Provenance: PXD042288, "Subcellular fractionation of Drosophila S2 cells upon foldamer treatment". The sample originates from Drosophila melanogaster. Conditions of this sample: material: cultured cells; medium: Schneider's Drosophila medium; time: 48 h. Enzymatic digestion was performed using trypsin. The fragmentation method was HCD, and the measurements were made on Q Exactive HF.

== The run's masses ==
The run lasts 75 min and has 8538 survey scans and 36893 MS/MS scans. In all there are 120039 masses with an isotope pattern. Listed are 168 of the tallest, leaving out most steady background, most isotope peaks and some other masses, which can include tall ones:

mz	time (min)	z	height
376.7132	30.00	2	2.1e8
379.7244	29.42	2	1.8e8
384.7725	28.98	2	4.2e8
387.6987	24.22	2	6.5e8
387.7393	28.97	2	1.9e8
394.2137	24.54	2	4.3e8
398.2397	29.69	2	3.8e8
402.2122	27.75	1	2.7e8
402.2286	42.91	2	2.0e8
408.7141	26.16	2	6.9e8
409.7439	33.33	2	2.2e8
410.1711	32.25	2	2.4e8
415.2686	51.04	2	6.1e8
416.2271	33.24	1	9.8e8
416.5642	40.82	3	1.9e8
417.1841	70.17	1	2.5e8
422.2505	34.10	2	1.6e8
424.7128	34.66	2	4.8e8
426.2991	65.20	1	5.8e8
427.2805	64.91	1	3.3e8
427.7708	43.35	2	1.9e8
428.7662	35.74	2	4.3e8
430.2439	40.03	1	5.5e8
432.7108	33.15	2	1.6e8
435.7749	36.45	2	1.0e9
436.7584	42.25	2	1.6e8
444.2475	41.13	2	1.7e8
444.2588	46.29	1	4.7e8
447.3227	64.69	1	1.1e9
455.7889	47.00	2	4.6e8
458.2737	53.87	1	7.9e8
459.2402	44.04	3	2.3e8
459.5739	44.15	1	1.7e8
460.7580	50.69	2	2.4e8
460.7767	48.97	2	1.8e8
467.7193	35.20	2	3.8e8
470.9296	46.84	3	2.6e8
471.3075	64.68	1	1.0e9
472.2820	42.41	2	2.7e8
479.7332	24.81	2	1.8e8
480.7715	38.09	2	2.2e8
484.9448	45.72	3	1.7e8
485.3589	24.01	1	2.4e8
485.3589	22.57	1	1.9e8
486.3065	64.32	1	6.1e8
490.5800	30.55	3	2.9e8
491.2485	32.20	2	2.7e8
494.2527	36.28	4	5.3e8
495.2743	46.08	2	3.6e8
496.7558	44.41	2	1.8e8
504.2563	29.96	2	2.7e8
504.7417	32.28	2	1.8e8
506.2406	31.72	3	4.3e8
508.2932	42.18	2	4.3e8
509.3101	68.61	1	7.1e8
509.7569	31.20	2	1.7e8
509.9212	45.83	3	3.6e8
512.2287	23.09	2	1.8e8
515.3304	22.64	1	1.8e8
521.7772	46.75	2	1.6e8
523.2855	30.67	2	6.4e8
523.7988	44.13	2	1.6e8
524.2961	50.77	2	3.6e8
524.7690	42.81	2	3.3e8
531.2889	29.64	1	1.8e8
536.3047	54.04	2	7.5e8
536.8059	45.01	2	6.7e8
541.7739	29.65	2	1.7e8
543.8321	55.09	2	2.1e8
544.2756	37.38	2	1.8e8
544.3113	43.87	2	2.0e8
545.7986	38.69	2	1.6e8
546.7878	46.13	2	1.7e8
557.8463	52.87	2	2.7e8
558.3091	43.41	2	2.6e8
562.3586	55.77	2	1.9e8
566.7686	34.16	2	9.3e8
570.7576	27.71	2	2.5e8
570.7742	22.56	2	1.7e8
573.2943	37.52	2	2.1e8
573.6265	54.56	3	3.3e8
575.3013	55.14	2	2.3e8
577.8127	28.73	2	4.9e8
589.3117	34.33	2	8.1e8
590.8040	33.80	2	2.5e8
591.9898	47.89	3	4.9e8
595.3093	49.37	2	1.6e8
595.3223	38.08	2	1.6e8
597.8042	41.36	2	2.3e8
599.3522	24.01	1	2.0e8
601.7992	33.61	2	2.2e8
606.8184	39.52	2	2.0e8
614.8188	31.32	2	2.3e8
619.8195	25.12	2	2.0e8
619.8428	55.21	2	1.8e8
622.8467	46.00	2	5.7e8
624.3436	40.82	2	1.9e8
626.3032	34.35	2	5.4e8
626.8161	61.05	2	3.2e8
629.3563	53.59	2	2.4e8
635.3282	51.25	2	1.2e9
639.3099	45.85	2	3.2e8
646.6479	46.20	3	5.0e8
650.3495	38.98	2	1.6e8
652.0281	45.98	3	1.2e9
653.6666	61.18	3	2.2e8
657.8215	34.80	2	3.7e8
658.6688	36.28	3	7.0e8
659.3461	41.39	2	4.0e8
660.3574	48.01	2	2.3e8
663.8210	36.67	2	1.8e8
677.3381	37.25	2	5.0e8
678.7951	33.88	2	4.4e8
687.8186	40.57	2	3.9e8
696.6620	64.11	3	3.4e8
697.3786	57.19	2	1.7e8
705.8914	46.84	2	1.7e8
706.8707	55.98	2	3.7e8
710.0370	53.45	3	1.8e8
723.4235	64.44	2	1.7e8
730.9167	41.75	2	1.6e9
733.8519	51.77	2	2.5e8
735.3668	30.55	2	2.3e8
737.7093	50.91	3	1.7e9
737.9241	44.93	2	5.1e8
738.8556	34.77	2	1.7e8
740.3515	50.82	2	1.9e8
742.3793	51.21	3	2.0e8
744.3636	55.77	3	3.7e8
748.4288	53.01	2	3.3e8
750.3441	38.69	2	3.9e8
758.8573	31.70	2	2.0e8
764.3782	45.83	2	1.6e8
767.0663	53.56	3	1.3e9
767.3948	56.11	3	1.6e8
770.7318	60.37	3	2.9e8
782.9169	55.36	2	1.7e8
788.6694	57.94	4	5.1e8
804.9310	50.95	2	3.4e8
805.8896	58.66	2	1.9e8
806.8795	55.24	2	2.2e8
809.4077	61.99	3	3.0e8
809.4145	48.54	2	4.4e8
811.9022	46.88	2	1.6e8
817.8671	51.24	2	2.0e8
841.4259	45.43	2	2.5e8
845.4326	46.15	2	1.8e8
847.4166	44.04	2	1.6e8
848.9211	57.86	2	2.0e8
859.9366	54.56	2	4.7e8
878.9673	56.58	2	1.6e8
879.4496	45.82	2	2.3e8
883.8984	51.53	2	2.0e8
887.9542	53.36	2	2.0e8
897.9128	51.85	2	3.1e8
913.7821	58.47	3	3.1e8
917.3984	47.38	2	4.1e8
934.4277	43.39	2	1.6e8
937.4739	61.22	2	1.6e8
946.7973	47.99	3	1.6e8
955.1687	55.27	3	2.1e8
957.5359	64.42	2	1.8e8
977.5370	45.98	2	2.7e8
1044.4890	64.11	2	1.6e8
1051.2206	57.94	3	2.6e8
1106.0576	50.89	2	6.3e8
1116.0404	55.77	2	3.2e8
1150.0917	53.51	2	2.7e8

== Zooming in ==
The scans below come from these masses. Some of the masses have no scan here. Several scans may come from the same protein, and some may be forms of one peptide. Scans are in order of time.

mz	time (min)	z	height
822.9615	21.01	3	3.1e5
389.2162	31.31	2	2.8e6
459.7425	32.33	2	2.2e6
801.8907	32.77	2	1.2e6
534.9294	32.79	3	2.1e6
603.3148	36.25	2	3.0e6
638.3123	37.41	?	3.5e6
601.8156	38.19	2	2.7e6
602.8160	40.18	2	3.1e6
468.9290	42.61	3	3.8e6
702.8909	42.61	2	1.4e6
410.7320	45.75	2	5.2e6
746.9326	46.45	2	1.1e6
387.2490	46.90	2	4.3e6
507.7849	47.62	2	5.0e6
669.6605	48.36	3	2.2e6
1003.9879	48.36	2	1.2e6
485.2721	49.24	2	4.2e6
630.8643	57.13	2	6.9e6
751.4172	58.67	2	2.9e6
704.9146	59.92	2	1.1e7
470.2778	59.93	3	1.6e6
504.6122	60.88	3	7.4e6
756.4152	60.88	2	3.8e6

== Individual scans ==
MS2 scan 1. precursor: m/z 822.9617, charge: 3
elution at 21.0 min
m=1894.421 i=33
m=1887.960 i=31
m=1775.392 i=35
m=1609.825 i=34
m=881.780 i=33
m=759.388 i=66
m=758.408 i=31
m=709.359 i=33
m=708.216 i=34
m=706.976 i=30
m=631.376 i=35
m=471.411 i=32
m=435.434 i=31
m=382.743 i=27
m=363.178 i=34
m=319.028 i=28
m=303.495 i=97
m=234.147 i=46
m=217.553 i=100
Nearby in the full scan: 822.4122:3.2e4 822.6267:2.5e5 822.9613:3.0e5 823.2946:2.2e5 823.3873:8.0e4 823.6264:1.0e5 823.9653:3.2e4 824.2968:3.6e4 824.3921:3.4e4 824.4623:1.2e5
Peptide call: unknown

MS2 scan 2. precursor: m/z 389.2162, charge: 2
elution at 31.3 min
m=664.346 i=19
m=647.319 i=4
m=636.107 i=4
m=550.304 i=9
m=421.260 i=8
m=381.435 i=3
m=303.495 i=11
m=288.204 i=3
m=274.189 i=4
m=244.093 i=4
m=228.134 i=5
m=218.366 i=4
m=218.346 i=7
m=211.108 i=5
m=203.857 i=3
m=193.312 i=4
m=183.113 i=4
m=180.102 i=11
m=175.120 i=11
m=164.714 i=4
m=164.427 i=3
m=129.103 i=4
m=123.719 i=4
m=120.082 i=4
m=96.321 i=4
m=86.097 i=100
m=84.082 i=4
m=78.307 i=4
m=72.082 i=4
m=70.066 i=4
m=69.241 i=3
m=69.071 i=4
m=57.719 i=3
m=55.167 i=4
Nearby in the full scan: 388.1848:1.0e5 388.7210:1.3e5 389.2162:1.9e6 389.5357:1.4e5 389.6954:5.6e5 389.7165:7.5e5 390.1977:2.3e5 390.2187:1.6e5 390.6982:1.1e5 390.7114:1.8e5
Peptide call: no peptide assigned

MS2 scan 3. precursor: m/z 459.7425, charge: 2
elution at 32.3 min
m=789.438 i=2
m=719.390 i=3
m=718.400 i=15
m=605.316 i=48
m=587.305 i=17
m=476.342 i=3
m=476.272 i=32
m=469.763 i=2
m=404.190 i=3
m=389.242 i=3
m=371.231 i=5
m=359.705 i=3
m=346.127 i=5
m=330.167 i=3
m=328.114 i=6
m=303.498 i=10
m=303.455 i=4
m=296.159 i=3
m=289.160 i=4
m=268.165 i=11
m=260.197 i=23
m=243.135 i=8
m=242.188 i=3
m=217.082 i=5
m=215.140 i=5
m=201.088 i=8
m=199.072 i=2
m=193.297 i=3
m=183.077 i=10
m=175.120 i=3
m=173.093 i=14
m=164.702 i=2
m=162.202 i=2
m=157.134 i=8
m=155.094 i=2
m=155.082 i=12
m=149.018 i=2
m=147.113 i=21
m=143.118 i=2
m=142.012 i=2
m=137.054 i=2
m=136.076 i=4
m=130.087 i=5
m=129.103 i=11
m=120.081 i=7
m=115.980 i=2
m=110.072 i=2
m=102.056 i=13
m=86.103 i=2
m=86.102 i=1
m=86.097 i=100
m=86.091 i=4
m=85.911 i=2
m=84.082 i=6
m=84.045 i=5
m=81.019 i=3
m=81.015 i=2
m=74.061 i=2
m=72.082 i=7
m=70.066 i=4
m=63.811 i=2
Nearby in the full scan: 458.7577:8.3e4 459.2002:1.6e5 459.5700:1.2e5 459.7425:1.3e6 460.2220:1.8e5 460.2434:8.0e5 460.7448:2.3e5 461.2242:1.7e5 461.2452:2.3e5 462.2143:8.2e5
Peptide call: EAIESELK
Conf.: 0.99
Source protein: ALG-2 interacting protein X (ALiX, Q9VB05)
Peak assignments:
immonium L/I	86.097
y5	605.316
y4	476.272
y2	260.197
y1	147.113
y5-H2O	587.305
y6	718.400
a2	173.093
a1	102.056
y1-H2O	129.103
b2-H2O	183.077
IE internal	243.135
b2	201.088
immonium K-NH3	84.082
ESE-H2O internal	328.114
ESE internal	346.127
immonium E-H2O	84.045
y3-H2O	371.231
y1-NH3	130.087
IE-CO internal	215.140
ES internal	217.082
b3-H2O	296.159
IES internal	330.167
y3	389.242
y2-H2O	242.188
y6++	359.705
ES-H2O internal	199.072
y7	789.438

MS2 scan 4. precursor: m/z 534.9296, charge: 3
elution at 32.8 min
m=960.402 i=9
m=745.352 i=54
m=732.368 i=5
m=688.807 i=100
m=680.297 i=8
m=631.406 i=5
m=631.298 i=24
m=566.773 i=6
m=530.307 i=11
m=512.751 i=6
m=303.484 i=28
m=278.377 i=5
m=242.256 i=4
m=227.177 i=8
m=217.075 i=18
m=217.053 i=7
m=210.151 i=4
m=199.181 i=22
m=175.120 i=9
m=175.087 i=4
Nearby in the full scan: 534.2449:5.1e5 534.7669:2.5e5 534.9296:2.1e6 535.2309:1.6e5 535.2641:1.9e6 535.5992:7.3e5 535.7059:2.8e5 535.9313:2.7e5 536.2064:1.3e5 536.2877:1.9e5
Peptide call: LLDEERDSDNQLR
Conf.: 0.99
Source protein: ALG-2 interacting protein X (ALiX, Q9VB05)
Peak assignments:
y11++	688.807
y12++	745.352
y10++	631.298
a2	199.181
y4	530.307
y1	175.120
b2	227.177
y11-NH3++	680.297
y9++	566.773
y6	732.368

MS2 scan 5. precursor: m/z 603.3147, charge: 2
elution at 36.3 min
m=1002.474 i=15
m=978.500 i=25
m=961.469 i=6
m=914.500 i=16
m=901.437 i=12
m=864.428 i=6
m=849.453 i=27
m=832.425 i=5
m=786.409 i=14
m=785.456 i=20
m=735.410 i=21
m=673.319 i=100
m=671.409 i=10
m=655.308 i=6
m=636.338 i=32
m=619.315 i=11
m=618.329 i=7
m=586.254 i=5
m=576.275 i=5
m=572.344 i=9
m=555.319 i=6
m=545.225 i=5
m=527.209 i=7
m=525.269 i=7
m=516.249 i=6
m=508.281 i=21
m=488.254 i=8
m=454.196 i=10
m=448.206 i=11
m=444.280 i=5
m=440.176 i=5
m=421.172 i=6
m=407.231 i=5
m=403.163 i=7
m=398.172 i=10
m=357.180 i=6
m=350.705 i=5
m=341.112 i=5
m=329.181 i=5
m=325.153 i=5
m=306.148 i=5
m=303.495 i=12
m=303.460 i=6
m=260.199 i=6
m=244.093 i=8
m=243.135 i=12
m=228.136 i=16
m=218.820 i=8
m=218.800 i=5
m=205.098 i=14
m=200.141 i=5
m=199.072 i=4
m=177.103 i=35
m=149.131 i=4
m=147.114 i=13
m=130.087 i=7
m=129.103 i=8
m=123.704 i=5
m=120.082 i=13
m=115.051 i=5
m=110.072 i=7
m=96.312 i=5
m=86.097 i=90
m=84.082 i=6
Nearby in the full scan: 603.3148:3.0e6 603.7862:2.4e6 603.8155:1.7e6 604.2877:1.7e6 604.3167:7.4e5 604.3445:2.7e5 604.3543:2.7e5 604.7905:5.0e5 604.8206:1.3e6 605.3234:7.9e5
Peptide call: GGIENVQTM[Oxidation]LK
Conf.: 0.99
Source protein: ALG-2 interacting protein X (ALiX, Q9VB05)
Peak assignments:
immonium L/I	86.097
y5	636.338
y7	849.453
y8	978.500
y6	735.410
y4	508.281
y7-CH4SO	785.456
y8-CH4SO	914.500
b3	228.136
y1	147.114
y5-NH3	619.315
y6-CH4SO	671.409
b5-NH3	454.196
y5-CH4SO	572.344
y1-H2O	129.103
y1-NH3	130.087
y5-H2O	618.329
y2	260.199
b4	357.180
immonium K-NH3	84.082
y8-NH3	961.469
a4	329.181
y7-NH3	832.425
y3	407.231
b2	115.051
a3	200.141
Probably mixed in: GFTDIPQGDEK, charge 2, m/z 603.79; its peaks: b2 205.098, b3 306.148, b4 421.172, y4 448.206, y6 673.319, y7 786.409, y8 901.437, y9 1002.474

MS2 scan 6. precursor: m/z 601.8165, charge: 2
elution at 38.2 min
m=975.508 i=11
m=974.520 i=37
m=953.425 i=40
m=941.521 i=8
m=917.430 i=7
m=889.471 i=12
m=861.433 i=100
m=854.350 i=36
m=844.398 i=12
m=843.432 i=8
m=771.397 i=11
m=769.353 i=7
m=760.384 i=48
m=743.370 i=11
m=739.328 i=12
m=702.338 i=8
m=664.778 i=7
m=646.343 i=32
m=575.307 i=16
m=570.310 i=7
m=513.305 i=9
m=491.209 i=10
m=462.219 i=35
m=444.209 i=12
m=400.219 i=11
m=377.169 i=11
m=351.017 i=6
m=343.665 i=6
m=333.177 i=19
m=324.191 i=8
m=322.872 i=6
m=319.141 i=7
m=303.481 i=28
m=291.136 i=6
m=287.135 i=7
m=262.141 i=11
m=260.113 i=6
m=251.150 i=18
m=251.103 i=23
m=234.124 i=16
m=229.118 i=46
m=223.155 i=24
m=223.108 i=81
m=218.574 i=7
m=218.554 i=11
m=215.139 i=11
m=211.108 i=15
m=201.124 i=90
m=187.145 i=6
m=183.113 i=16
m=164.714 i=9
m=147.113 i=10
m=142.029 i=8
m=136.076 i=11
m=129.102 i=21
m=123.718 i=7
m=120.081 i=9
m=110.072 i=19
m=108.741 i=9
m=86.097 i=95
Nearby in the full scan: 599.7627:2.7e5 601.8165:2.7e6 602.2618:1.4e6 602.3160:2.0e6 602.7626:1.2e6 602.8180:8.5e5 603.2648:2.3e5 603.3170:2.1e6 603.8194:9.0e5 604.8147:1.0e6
Peptide call: EVITNAIEADK
Conf.: 0.99
Source protein: ALG-2 interacting protein X (ALiX, Q9VB05)
Peak assignments:
y8	861.433
immonium L/I	86.097
a2	201.124
y7	760.384
b2	229.118
y9	974.520
y4	462.219
y6	646.343
y1-H2O	129.102
y3	333.177
y5	575.307
b2-H2O	211.108
y4-H2O	444.209
y8-NH3	844.398
y2	262.141
ITNA internal	400.219
IT internal	215.139
y1	147.113
b3-H2O	324.191
y8-H2O	843.432
TNA internal	287.135
IT-CO internal	187.145

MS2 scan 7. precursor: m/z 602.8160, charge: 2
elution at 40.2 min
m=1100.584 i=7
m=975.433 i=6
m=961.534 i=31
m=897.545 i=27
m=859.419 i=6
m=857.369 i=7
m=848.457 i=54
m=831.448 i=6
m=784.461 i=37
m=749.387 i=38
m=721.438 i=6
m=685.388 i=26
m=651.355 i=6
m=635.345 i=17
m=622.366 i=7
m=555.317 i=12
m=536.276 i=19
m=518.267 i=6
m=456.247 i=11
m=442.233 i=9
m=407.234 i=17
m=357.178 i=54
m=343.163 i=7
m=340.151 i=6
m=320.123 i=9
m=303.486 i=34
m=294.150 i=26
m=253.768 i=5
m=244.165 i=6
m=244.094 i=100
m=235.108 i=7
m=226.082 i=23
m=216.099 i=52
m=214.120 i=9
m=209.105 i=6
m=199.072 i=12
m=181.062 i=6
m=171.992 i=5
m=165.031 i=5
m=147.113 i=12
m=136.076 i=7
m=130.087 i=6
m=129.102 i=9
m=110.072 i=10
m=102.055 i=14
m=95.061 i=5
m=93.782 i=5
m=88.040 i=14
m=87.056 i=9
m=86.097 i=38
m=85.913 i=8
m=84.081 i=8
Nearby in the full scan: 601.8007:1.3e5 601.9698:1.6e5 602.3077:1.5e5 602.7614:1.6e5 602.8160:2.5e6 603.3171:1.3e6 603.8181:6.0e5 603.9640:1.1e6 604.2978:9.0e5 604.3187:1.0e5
Peptide call: NEIVNVEIM[Oxidation]K
Conf.: 0.99
Source protein: ALG-2 interacting protein X (ALiX, Q9VB05)
Peak assignments:
b2	244.094
b3	357.178
y7	848.457
a2	216.099
y6	749.387
immonium L/I	86.097
y7-CH4SO	784.461
y8	961.534
y8-CH4SO	897.545
y6-CH4SO	685.388
y2	294.150
b2-H2O	226.082
y4	536.276
y3	407.234
y5	635.345
immonium E	102.055
y1	147.113
b4	456.247
y1-H2O	129.102
VNVE internal	442.233
a1	87.056
VN internal	214.120
immonium K-NH3	84.081
NVE internal	343.163
b3-NH3	340.151
y4-H2O	518.267
y1-NH3	130.087

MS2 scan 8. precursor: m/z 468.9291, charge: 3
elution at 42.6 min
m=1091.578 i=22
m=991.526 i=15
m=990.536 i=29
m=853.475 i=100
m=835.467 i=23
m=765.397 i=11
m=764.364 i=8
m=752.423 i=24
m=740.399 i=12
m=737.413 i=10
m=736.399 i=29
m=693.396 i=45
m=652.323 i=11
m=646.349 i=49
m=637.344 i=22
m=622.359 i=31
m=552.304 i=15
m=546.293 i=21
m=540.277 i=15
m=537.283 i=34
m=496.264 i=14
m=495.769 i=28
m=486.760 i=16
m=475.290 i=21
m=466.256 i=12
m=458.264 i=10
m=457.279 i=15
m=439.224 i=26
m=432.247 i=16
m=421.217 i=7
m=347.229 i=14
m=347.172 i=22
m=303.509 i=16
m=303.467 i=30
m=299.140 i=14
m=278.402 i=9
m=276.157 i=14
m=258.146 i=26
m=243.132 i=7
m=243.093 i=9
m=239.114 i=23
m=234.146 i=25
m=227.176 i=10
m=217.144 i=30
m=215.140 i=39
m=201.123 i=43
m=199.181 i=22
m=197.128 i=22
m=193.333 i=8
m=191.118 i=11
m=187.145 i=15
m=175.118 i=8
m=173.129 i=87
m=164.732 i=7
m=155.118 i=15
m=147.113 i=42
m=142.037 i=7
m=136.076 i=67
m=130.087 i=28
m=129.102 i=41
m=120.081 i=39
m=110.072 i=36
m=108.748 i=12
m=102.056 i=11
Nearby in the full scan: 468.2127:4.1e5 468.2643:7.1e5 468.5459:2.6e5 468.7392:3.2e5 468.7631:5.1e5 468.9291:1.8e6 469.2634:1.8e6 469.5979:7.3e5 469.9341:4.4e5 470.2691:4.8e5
Peptide call: ISLTHTSLLYEK
Conf.: 0.99
Source protein: ALG-2 interacting protein X (ALiX, Q9VB05)
Peak assignments:
b8	853.475
a2	173.129
immonium Y	136.076
y11++	646.349
b2	201.123
y1	147.113
y1-H2O	129.102
LT internal	215.140
immonium H	110.072
y9-H2O++	537.283
y8	990.536
y8++	495.769
y1-NH3	130.087
y2-H2O	258.146
y3	439.224
y6	752.423
b8-H2O	835.467
TH internal	239.114
y11-H2O++	637.344
LT-H2O internal	197.128
LL-CO internal	199.181
y9	1091.578
y9++	546.293
y8-H2O++	486.760
LT-CO internal	187.145
y2	276.157
b7	740.399
immonium E	102.056
LL internal	227.176
Probably mixed in: ELAFQISK, charge 2, m/z 468.26; its peaks: y2 234.146, y3 347.229, y4 475.290, y5 622.359, y6 693.396

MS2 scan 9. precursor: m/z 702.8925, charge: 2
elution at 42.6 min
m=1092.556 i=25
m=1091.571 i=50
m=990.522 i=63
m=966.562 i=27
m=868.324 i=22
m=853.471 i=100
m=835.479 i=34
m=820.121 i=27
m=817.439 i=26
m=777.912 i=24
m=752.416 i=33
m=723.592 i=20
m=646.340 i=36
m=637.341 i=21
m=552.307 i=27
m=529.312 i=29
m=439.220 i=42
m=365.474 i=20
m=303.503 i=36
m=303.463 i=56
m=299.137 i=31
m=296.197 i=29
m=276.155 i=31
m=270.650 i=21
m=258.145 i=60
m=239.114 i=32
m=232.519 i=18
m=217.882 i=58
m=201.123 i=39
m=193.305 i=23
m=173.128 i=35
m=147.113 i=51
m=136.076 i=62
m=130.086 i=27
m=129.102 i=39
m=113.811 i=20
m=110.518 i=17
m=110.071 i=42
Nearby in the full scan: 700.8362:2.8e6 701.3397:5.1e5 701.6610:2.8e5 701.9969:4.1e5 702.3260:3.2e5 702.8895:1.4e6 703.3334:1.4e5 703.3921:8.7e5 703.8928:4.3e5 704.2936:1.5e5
Same neutral mass as scan 8, at another charge and at about the same time. Shared peaks include scan 8's b8, y1, y2, y3, y6, y8, y9 and y11++.
Peptide call: ISLTHTSLLYEK
Conf.: 0.99
Source protein: ALG-2 interacting protein X (ALiX, Q9VB05)
Peak assignments:
b8	853.471
y8	990.522
immonium Y	136.076
y2-H2O	258.145
y1	147.113
y9	1091.571
y3	439.220
immonium H	110.071
b2	201.123
y1-H2O	129.102
y11++	646.340
a2	173.128
y6	752.416
TH internal	239.114
y2	276.155
b3-H2O	296.197
b9	966.562
y1-NH3	130.086
b5	552.307
y11-H2O++	637.341

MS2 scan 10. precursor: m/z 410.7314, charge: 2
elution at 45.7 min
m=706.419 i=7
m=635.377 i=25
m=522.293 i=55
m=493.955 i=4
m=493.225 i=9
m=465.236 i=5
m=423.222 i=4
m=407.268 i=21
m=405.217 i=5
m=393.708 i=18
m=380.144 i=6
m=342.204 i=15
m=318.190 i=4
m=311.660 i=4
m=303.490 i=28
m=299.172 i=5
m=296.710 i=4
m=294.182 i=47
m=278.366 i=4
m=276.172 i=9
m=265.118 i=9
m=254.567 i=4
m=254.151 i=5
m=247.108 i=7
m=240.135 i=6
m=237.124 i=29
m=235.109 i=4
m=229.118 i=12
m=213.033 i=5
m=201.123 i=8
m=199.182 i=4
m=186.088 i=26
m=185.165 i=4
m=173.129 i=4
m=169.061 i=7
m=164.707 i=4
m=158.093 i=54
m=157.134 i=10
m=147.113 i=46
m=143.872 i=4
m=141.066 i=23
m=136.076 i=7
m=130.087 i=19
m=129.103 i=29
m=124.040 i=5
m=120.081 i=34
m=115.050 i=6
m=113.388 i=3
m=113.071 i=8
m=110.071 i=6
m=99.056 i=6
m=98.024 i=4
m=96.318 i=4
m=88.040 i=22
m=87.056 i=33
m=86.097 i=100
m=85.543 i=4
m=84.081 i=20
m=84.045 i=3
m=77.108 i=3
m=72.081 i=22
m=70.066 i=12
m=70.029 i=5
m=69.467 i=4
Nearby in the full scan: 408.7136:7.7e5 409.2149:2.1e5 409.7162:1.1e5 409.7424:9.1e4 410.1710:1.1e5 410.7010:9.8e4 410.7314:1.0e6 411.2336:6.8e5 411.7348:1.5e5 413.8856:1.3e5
Peptide call: NAIDLFK
Conf.: 0.99
Source protein: ALG-2 interacting protein X (ALiX, Q9VB05)
Peak assignments:
immonium L/I	86.097
y4	522.293
a2	158.093
y2	294.182
y1	147.113
immonium F	120.081
a1	87.056
y1-H2O	129.103
b2	186.088
y5	635.377
immonium D	88.040
y3	407.268
immonium K-NH3	84.081
y1-NH3	130.087
IDL internal	342.204
ID internal	229.118
y2-H2O	276.172
ID-CO internal	201.123
b2-NH3	169.061
y6	706.419
b3	299.172
y5++	318.190

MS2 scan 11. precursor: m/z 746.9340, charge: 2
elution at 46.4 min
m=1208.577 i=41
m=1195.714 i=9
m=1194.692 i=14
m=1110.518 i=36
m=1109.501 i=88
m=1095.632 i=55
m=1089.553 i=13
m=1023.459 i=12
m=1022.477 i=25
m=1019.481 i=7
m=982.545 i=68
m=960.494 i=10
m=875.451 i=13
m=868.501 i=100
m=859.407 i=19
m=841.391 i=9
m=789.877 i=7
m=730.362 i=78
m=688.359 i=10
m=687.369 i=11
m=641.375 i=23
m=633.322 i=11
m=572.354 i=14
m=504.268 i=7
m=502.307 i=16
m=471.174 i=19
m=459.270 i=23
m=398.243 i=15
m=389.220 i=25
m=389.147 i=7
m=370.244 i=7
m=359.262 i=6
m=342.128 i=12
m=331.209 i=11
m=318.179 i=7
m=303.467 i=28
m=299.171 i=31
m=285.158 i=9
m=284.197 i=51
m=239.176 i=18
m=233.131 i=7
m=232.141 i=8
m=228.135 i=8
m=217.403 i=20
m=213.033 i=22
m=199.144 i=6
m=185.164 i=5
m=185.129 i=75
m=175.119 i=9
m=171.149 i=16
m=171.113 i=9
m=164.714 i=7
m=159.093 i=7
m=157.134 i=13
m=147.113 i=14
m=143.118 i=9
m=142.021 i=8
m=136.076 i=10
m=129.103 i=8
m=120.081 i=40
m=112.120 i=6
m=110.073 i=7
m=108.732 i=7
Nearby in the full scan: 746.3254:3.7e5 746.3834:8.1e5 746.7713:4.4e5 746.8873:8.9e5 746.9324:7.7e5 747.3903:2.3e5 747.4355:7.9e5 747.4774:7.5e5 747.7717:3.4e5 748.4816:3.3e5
Peptide call: IGQVLNPLQQQVR
Conf.: 0.99
Source protein: ALG-2 interacting protein X (ALiX, Q9VB05)
Peak assignments:
y7	868.501
y8	982.545
y9	1095.632
b3	299.171
b4	398.243
y10	1194.692
y1	175.119
GQV internal	285.158
b2	171.113
a2	143.118
a4	370.244
Probably mixed in: IAVVSYEPEDEIK, charge 2, m/z 746.39; its peaks: y1 147.113, b2 185.129, b3 284.197, y4 504.268, y6 730.362, y7 859.407, y9 1109.501, y10 1208.577

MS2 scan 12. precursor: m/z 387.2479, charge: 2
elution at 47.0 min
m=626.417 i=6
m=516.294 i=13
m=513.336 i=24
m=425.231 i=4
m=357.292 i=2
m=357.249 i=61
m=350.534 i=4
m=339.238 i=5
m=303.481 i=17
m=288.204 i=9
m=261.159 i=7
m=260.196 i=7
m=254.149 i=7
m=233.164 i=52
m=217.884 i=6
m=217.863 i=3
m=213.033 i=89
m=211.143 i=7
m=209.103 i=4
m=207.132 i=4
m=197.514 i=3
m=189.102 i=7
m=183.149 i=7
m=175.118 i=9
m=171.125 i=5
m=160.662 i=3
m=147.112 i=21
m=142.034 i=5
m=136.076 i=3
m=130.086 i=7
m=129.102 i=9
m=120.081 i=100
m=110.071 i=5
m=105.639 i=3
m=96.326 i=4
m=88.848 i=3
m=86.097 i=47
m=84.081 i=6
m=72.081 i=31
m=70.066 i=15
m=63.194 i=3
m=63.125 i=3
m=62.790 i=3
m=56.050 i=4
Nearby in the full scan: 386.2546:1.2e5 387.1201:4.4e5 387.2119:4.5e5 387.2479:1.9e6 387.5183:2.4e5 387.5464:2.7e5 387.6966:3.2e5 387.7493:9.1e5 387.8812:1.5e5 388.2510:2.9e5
Peptide call: FLGVPLK
Conf.: 0.80
Source protein: ALG-2 interacting protein X (ALiX, Q9VB05), if the peptide is right
Peak assignments:
immonium F	120.081
y3	357.249
a2	233.164
immonium L/I	86.097
immonium V	72.081
y5	513.336
y1	147.112
immonium P	70.066
y1-H2O	129.102
b2	261.159
PL-CO internal	183.149
PL internal	211.143
GVP internal	254.149
y2	260.196
y1-NH3	130.086
y6	626.417
immonium K-NH3	84.081
y3-H2O	339.238

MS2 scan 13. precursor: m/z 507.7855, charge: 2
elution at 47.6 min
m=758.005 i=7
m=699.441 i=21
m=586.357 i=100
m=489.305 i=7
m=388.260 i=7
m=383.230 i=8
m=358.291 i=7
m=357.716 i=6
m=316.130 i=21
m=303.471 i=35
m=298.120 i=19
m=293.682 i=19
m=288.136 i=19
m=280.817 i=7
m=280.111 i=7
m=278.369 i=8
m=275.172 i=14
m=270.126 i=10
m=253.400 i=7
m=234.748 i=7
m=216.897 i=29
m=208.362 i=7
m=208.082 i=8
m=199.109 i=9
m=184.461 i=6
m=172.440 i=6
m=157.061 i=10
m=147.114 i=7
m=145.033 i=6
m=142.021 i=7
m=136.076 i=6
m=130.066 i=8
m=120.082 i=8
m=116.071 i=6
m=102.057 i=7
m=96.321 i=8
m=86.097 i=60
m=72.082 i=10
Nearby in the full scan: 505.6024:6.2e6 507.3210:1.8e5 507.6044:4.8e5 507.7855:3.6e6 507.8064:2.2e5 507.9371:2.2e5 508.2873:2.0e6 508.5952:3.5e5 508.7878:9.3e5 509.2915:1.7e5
Peptide call: EWIPTIAGK
Conf.: 0.99
Source protein: ALG-2 interacting protein X (ALiX, Q9VB05)
Peak assignments:
y6	586.357
immonium L/I	86.097
y7	699.441
b2	316.130
b2-H2O	298.120
a2	288.136
y6++	293.682
y3	275.172
PT internal	199.109
PTIA internal	383.230
y4	388.260
y1	147.114
a1	102.057
y5	489.305

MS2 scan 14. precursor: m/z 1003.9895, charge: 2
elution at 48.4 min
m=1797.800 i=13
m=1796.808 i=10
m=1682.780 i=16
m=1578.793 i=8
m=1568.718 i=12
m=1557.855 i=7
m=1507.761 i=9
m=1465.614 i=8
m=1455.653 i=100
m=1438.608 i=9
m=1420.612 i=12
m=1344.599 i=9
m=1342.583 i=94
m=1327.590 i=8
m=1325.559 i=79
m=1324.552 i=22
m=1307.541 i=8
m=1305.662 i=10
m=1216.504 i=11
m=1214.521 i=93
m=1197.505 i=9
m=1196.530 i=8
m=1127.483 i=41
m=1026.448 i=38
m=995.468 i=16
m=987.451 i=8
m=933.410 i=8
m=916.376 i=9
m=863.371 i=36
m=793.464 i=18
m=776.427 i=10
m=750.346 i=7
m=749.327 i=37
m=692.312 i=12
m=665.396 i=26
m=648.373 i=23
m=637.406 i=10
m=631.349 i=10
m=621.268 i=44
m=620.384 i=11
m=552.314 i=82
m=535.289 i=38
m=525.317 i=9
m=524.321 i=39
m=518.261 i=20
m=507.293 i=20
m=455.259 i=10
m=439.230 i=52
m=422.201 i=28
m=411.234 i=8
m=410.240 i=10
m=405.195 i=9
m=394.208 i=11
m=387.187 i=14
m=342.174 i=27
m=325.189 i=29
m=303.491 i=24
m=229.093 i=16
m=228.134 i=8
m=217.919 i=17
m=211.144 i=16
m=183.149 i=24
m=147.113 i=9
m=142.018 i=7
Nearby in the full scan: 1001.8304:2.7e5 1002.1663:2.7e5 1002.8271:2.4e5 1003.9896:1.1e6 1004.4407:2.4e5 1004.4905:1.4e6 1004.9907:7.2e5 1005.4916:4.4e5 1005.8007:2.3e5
Peptide call: PLNNLIQSTYNGASEEEK
Conf.: 0.99
Source protein: ALG-2 interacting protein X (ALiX, Q9VB05)
Peak assignments:
y13	1455.653
y12	1342.583
y11	1214.521
b5	552.314
y12-NH3	1325.559
b4	439.230
y5	621.268
y10	1127.483
a5	524.321
b5-NH3	535.289
y9	1026.448
y7	749.327
y8	863.371
b3	325.189
b4-NH3	422.201
LNN internal	342.174
b6	665.396
a2	183.149
b6-NH3	648.373
y12-H2O	1324.552
b7	793.464
b2	211.144
NN internal	229.093
y15	1682.780
precursor-NH3++	995.468
y3-H2O	387.187
y16 isotope	1797.800
y14	1568.718
y6	692.312
a6	637.406
b7-NH3	776.427
LNNL internal	455.259
y16	1796.808
y1	147.113
y3	405.195
y11-NH3	1197.505
y13-NH3	1438.608
a4	411.234
LN internal	228.134
y11-H2O	1196.530

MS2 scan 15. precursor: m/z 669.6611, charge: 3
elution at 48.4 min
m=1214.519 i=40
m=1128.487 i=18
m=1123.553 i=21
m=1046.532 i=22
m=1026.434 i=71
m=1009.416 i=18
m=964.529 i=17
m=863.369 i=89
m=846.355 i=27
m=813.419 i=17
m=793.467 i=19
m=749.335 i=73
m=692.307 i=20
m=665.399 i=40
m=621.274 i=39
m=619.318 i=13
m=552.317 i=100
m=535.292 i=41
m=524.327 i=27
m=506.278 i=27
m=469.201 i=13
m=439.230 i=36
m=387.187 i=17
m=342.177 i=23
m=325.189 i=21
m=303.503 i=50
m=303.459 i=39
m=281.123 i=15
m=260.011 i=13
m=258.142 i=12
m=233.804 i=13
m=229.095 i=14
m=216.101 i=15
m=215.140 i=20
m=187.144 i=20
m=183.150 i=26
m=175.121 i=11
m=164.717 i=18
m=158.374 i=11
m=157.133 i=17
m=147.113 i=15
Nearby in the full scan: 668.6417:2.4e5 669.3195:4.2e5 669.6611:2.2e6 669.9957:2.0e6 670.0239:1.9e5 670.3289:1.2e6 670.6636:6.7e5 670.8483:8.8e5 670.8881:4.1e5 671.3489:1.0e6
Same neutral mass as scan 14, at another charge and at about the same time. Shared peaks include scan 14's b7, y1, y5, y6, y7, y8, y9 and y11.
Peptide call: PLNNLIQSTYNGASEEEK
Conf.: 0.99
Source protein: ALG-2 interacting protein X (ALiX, Q9VB05)
Peak assignments:
b5	552.317
y8	863.369
y7	749.335
y9	1026.434
b5-NH3	535.292
y11	1214.519
b6	665.399
y5	621.274
b4	439.230
y8-NH3	846.355
a2	183.150
LNN internal	342.177
b3	325.189
y6	692.307
b7	793.467
y9-NH3	1009.416
y3-H2O	387.187
b9-NH3	964.529
y1	147.113
NN internal	229.095
y2-H2O	258.142

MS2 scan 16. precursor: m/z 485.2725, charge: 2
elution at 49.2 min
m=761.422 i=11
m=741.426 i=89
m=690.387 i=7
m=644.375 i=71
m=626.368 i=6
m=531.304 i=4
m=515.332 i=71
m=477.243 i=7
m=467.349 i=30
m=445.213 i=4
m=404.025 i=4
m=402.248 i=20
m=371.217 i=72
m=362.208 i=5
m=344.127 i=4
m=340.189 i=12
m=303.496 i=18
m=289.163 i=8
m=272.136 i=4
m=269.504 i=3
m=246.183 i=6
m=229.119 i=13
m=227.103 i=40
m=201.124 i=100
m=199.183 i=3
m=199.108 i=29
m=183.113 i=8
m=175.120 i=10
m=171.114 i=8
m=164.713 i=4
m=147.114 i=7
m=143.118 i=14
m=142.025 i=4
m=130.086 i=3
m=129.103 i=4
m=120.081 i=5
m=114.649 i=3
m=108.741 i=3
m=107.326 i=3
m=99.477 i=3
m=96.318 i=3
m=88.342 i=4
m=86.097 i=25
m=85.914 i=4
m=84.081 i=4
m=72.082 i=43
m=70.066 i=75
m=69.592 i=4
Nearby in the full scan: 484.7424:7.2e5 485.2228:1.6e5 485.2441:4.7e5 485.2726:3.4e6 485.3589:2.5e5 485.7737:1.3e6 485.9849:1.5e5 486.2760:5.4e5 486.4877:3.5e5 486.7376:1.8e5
Peptide call: DLPELLNR
Conf.: 0.99
Source protein: ALG-2 interacting protein X (ALiX, Q9VB05)
Peak assignments:
a2	201.124
y6	741.426
immonium P	70.066
y6++	371.217
y4	515.332
y5	644.375
PE internal	227.103
PE-CO internal	199.108
immonium L/I	86.097
y3	402.248
b2	229.119
LPE internal	340.189
y1	175.120
y2	289.163
y5-H2O	626.368
y2-NH3	272.136

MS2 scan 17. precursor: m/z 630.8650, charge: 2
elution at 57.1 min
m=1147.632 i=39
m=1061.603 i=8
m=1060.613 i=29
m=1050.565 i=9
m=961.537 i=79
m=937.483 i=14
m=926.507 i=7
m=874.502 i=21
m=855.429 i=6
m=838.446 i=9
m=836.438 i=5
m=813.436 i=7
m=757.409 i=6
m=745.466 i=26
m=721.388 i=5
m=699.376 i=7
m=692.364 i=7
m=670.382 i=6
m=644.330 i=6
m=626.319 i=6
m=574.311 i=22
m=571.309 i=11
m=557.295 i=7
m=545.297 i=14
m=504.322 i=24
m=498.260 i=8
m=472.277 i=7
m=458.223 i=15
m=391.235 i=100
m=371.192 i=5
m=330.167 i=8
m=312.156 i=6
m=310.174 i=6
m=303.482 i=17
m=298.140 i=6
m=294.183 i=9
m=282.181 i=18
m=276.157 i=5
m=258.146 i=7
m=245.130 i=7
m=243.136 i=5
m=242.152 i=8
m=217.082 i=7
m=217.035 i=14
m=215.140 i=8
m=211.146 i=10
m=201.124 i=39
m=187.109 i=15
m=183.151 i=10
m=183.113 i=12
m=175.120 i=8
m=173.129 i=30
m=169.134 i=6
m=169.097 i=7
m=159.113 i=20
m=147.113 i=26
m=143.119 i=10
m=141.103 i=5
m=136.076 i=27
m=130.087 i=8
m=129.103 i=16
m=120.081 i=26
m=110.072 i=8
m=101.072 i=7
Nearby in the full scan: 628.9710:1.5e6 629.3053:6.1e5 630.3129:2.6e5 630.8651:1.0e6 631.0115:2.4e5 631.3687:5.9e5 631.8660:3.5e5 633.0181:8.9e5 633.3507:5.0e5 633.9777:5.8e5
Peptide call: ISVSELQIPFK
Conf.: 0.99
Source protein: ALG-2 interacting protein X (ALiX, Q9VB05)
Peak assignments:
y3	391.235
y8	961.537
y10	1147.632
b2	201.124
a2	173.129
y9	1060.613
y1	147.113
immonium F	120.081
y6	745.466
y4	504.322
y10++	574.311
y7	874.502
SV-CO internal	159.113
b3-H2O	282.181
y1-H2O	129.103
SELQ internal	458.223
SV internal	187.109
b2-H2O	183.113
IP-CO internal	183.151
IP internal	211.146
y2	294.183
y1-NH3	130.087
LQ internal	242.152
b5-H2O	498.260
SEL internal	330.167
EL-CO internal	215.140
SE internal	217.082
immonium Q	101.072
SV-H2O internal	169.097
PF internal	245.130
b7	757.409
SEL-H2O internal	312.156
ELQ internal	371.192
EL internal	243.136

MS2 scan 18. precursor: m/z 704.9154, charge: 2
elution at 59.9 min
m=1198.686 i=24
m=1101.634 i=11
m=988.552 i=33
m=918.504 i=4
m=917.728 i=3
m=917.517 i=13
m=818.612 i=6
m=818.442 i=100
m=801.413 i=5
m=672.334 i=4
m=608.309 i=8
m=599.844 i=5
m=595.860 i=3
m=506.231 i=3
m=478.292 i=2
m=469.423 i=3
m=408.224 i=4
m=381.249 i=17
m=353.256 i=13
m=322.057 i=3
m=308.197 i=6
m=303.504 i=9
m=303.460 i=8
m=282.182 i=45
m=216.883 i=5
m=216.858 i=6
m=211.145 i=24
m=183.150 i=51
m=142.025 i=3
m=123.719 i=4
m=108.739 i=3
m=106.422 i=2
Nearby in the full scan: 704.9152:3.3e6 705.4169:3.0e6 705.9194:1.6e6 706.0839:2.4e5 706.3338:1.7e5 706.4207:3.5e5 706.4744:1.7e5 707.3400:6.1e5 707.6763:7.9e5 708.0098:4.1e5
Peptide call: PLPIAVPLAENFK
Conf.: 0.99
Source protein: ALG-2 interacting protein X (ALiX, Q9VB05)
Peak assignments:
y7	818.442
a2	183.150
PIA internal	282.182
y9	988.552
y11	1198.686
b2	211.145
PIAV internal	381.249
y8	917.517
y10	1101.634
y5	608.309
b3	308.197
y7-NH3	801.413
y11++	599.844
PLAENF internal	672.334
y3	408.224

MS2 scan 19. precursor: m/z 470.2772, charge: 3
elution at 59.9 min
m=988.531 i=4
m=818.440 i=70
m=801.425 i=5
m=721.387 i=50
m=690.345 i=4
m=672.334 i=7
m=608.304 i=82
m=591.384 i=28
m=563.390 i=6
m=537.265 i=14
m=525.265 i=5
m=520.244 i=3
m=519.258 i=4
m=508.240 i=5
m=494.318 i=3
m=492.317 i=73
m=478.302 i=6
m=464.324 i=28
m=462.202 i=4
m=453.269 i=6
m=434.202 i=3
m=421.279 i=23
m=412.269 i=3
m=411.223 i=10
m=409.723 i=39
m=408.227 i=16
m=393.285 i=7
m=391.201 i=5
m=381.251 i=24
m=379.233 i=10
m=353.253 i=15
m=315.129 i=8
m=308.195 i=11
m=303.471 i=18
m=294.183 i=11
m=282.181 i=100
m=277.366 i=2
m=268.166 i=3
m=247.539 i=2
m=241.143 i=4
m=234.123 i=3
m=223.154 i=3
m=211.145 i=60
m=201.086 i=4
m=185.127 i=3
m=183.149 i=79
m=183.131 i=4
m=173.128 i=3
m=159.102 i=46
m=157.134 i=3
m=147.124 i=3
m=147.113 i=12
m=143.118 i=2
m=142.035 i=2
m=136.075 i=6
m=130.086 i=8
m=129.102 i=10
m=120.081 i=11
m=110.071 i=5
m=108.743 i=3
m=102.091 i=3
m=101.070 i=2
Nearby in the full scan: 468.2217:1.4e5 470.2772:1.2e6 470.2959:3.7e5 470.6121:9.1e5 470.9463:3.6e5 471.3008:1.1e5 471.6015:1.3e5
Same neutral mass as scan 18, at another charge and at about the same time. The peaks in common include that scan's b2, b3, y3, y5, y7 and y9.
Peptide call: PLPIAVPLAENFK
Conf.: 0.99
Source protein: ALG-2 interacting protein X (ALiX, Q9VB05)
Peak assignments:
PIA internal	282.181
y5	608.304
a2	183.149
b5	492.317
y7	818.440
b2	211.145
y6	721.387
y7++	409.723
b6	591.384
a5	464.324
PIAV internal	381.251
b4	421.279
y3	408.227
y4	537.265
y1	147.113
immonium F	120.081
y2	294.183
b3	308.195
y1-H2O	129.102
PLAE internal	411.223
y1-NH3	130.086
AEN internal	315.129
a4	393.285
PLAENF internal	672.334
a6	563.390
PIAVP internal	478.302
y3-NH3	391.201
y7-NH3	801.425
PLAEN internal	525.265
y4-H2O	519.258
AE internal	201.086
y9	988.531
y4-NH3	520.244
IA-CO internal	157.134
AVP internal	268.166
IA internal	185.127

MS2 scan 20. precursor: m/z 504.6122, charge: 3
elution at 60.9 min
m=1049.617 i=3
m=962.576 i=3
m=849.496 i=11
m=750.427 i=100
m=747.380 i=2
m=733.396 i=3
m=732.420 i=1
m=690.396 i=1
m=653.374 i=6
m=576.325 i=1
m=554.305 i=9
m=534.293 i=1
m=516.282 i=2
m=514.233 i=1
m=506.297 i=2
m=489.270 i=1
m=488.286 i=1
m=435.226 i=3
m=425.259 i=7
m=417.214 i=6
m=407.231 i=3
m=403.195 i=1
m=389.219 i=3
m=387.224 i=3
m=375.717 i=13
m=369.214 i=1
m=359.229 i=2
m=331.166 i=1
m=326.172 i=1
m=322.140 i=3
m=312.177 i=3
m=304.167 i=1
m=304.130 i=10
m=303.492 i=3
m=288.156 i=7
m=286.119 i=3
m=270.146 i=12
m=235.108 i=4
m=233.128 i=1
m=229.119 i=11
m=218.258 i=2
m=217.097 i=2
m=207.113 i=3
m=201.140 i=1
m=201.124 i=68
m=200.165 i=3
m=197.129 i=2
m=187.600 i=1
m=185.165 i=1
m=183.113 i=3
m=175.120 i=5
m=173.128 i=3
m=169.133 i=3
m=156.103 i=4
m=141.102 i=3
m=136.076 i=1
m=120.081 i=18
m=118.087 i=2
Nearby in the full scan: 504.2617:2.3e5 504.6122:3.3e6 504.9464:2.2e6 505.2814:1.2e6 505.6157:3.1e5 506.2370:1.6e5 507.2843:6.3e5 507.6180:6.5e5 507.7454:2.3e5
Peptide call: DIFSSLVPVELHR
Conf.: 0.99
Source protein: ALG-2 interacting protein X (ALiX, Q9VB05)
Peak assignments:
y6	750.427
a2	201.124
immonium F	120.081
y6++	375.717
SSL-H2O internal	270.146
y7	849.496
b2	229.119
FSS-H2O internal	304.130
y4	554.305
SSL internal	288.156
y3	425.259
y5	653.374
y1	175.120
FS internal	235.108
y6-NH3	733.396
SSLV internal	387.224
FSS internal	322.140
VP-CO internal	169.133
IFSS internal	435.226
FS-CO internal	207.113
y2	312.177
y8	962.576
y9	1049.617
VP internal	197.129
FS-H2O internal	217.097
PVE internal	326.172
y6-H2O	732.420

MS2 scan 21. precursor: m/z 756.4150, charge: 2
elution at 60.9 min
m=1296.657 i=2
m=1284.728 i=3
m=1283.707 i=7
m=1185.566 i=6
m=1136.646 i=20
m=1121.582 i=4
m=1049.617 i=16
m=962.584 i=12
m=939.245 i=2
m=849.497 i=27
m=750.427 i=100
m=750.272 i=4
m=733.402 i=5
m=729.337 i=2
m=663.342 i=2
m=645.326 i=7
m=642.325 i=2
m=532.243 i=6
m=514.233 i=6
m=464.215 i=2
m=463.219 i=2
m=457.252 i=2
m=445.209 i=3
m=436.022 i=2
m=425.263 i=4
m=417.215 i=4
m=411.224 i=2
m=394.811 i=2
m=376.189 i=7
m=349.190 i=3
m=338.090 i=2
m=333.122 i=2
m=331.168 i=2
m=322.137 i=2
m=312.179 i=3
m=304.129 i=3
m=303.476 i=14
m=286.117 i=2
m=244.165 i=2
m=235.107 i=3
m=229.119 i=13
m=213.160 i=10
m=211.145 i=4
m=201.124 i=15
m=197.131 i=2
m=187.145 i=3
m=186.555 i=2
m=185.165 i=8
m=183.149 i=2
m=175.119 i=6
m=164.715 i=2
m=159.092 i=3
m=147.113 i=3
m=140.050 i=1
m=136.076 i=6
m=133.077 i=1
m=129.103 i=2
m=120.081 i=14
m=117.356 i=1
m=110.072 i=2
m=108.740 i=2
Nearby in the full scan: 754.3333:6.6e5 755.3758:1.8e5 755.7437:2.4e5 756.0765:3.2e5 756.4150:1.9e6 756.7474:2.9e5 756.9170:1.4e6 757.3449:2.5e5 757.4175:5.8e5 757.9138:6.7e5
The same neutral mass as scan 20, at another charge and at about the same time. Recurring here: scan 20's b2, y1, y2, y3, y6, y7, y8 and y9.
Peptide call: DIFSSLVPVELHR
Conf.: 0.99
Source protein: ALG-2 interacting protein X (ALiX, Q9VB05)
Peak assignments:
y6	750.427
y7	849.497
y10	1136.646
y9	1049.617
a2	201.124
immonium F	120.081
b2	229.119
y8	962.584
LV internal	213.160
LV-CO internal	185.165
y11	1283.707
b3	376.189
b6-H2O	645.326
y1	175.119
b5-H2O	532.243
y6-NH3	733.402
y3	425.263
FS internal	235.107
b4-H2O	445.209
y2	312.179
b6	663.342
immonium H	110.072
VP internal	197.131
b4	463.219

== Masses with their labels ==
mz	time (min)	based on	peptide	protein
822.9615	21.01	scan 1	not assigned	-
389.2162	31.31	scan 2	not assigned	-
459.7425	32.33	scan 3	EAIESELK	ALiX
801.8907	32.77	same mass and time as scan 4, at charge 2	LLDEERDSDNQLR	ALiX
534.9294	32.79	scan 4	LLDEERDSDNQLR	ALiX
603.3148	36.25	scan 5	GGIENVQTM[Oxidation]LK	ALiX
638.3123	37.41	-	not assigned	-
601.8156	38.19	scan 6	EVITNAIEADK	ALiX
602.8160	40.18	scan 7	NEIVNVEIM[Oxidation]K	ALiX
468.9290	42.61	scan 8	ISLTHTSLLYEK	ALiX
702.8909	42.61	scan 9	ISLTHTSLLYEK	ALiX
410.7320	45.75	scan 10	NAIDLFK	ALiX
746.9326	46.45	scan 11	IGQVLNPLQQQVR	ALiX
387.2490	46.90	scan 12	FLGVPLK (uncertain)	ALiX, if the peptide is right
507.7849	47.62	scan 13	EWIPTIAGK	ALiX
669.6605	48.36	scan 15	PLNNLIQSTYNGASEEEK	ALiX
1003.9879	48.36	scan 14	PLNNLIQSTYNGASEEEK	ALiX
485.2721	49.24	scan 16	DLPELLNR	ALiX
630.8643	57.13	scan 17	ISVSELQIPFK	ALiX
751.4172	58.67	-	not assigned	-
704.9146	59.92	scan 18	PLPIAVPLAENFK	ALiX
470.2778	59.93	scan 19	PLPIAVPLAENFK	ALiX
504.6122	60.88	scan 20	DIFSSLVPVELHR	ALiX
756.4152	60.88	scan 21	DIFSSLVPVELHR	ALiX

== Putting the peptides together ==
- Scans 3, 4, 5, 6, 7, 8, 9, 10, 11, 13, 14, 15, 16, 17, 18, 19, 20 and 21: 14 peptides of ALG-2 interacting protein X (ALiX, Q9VB05). These scans cover residues 20-37, 83-93, 108-119, 242-250, 281-287, 342-367, 377-386, 431-449, 460-472, 500-510, 569-576 and 606-618 of its 836 residues. Scan 12 may belong here too.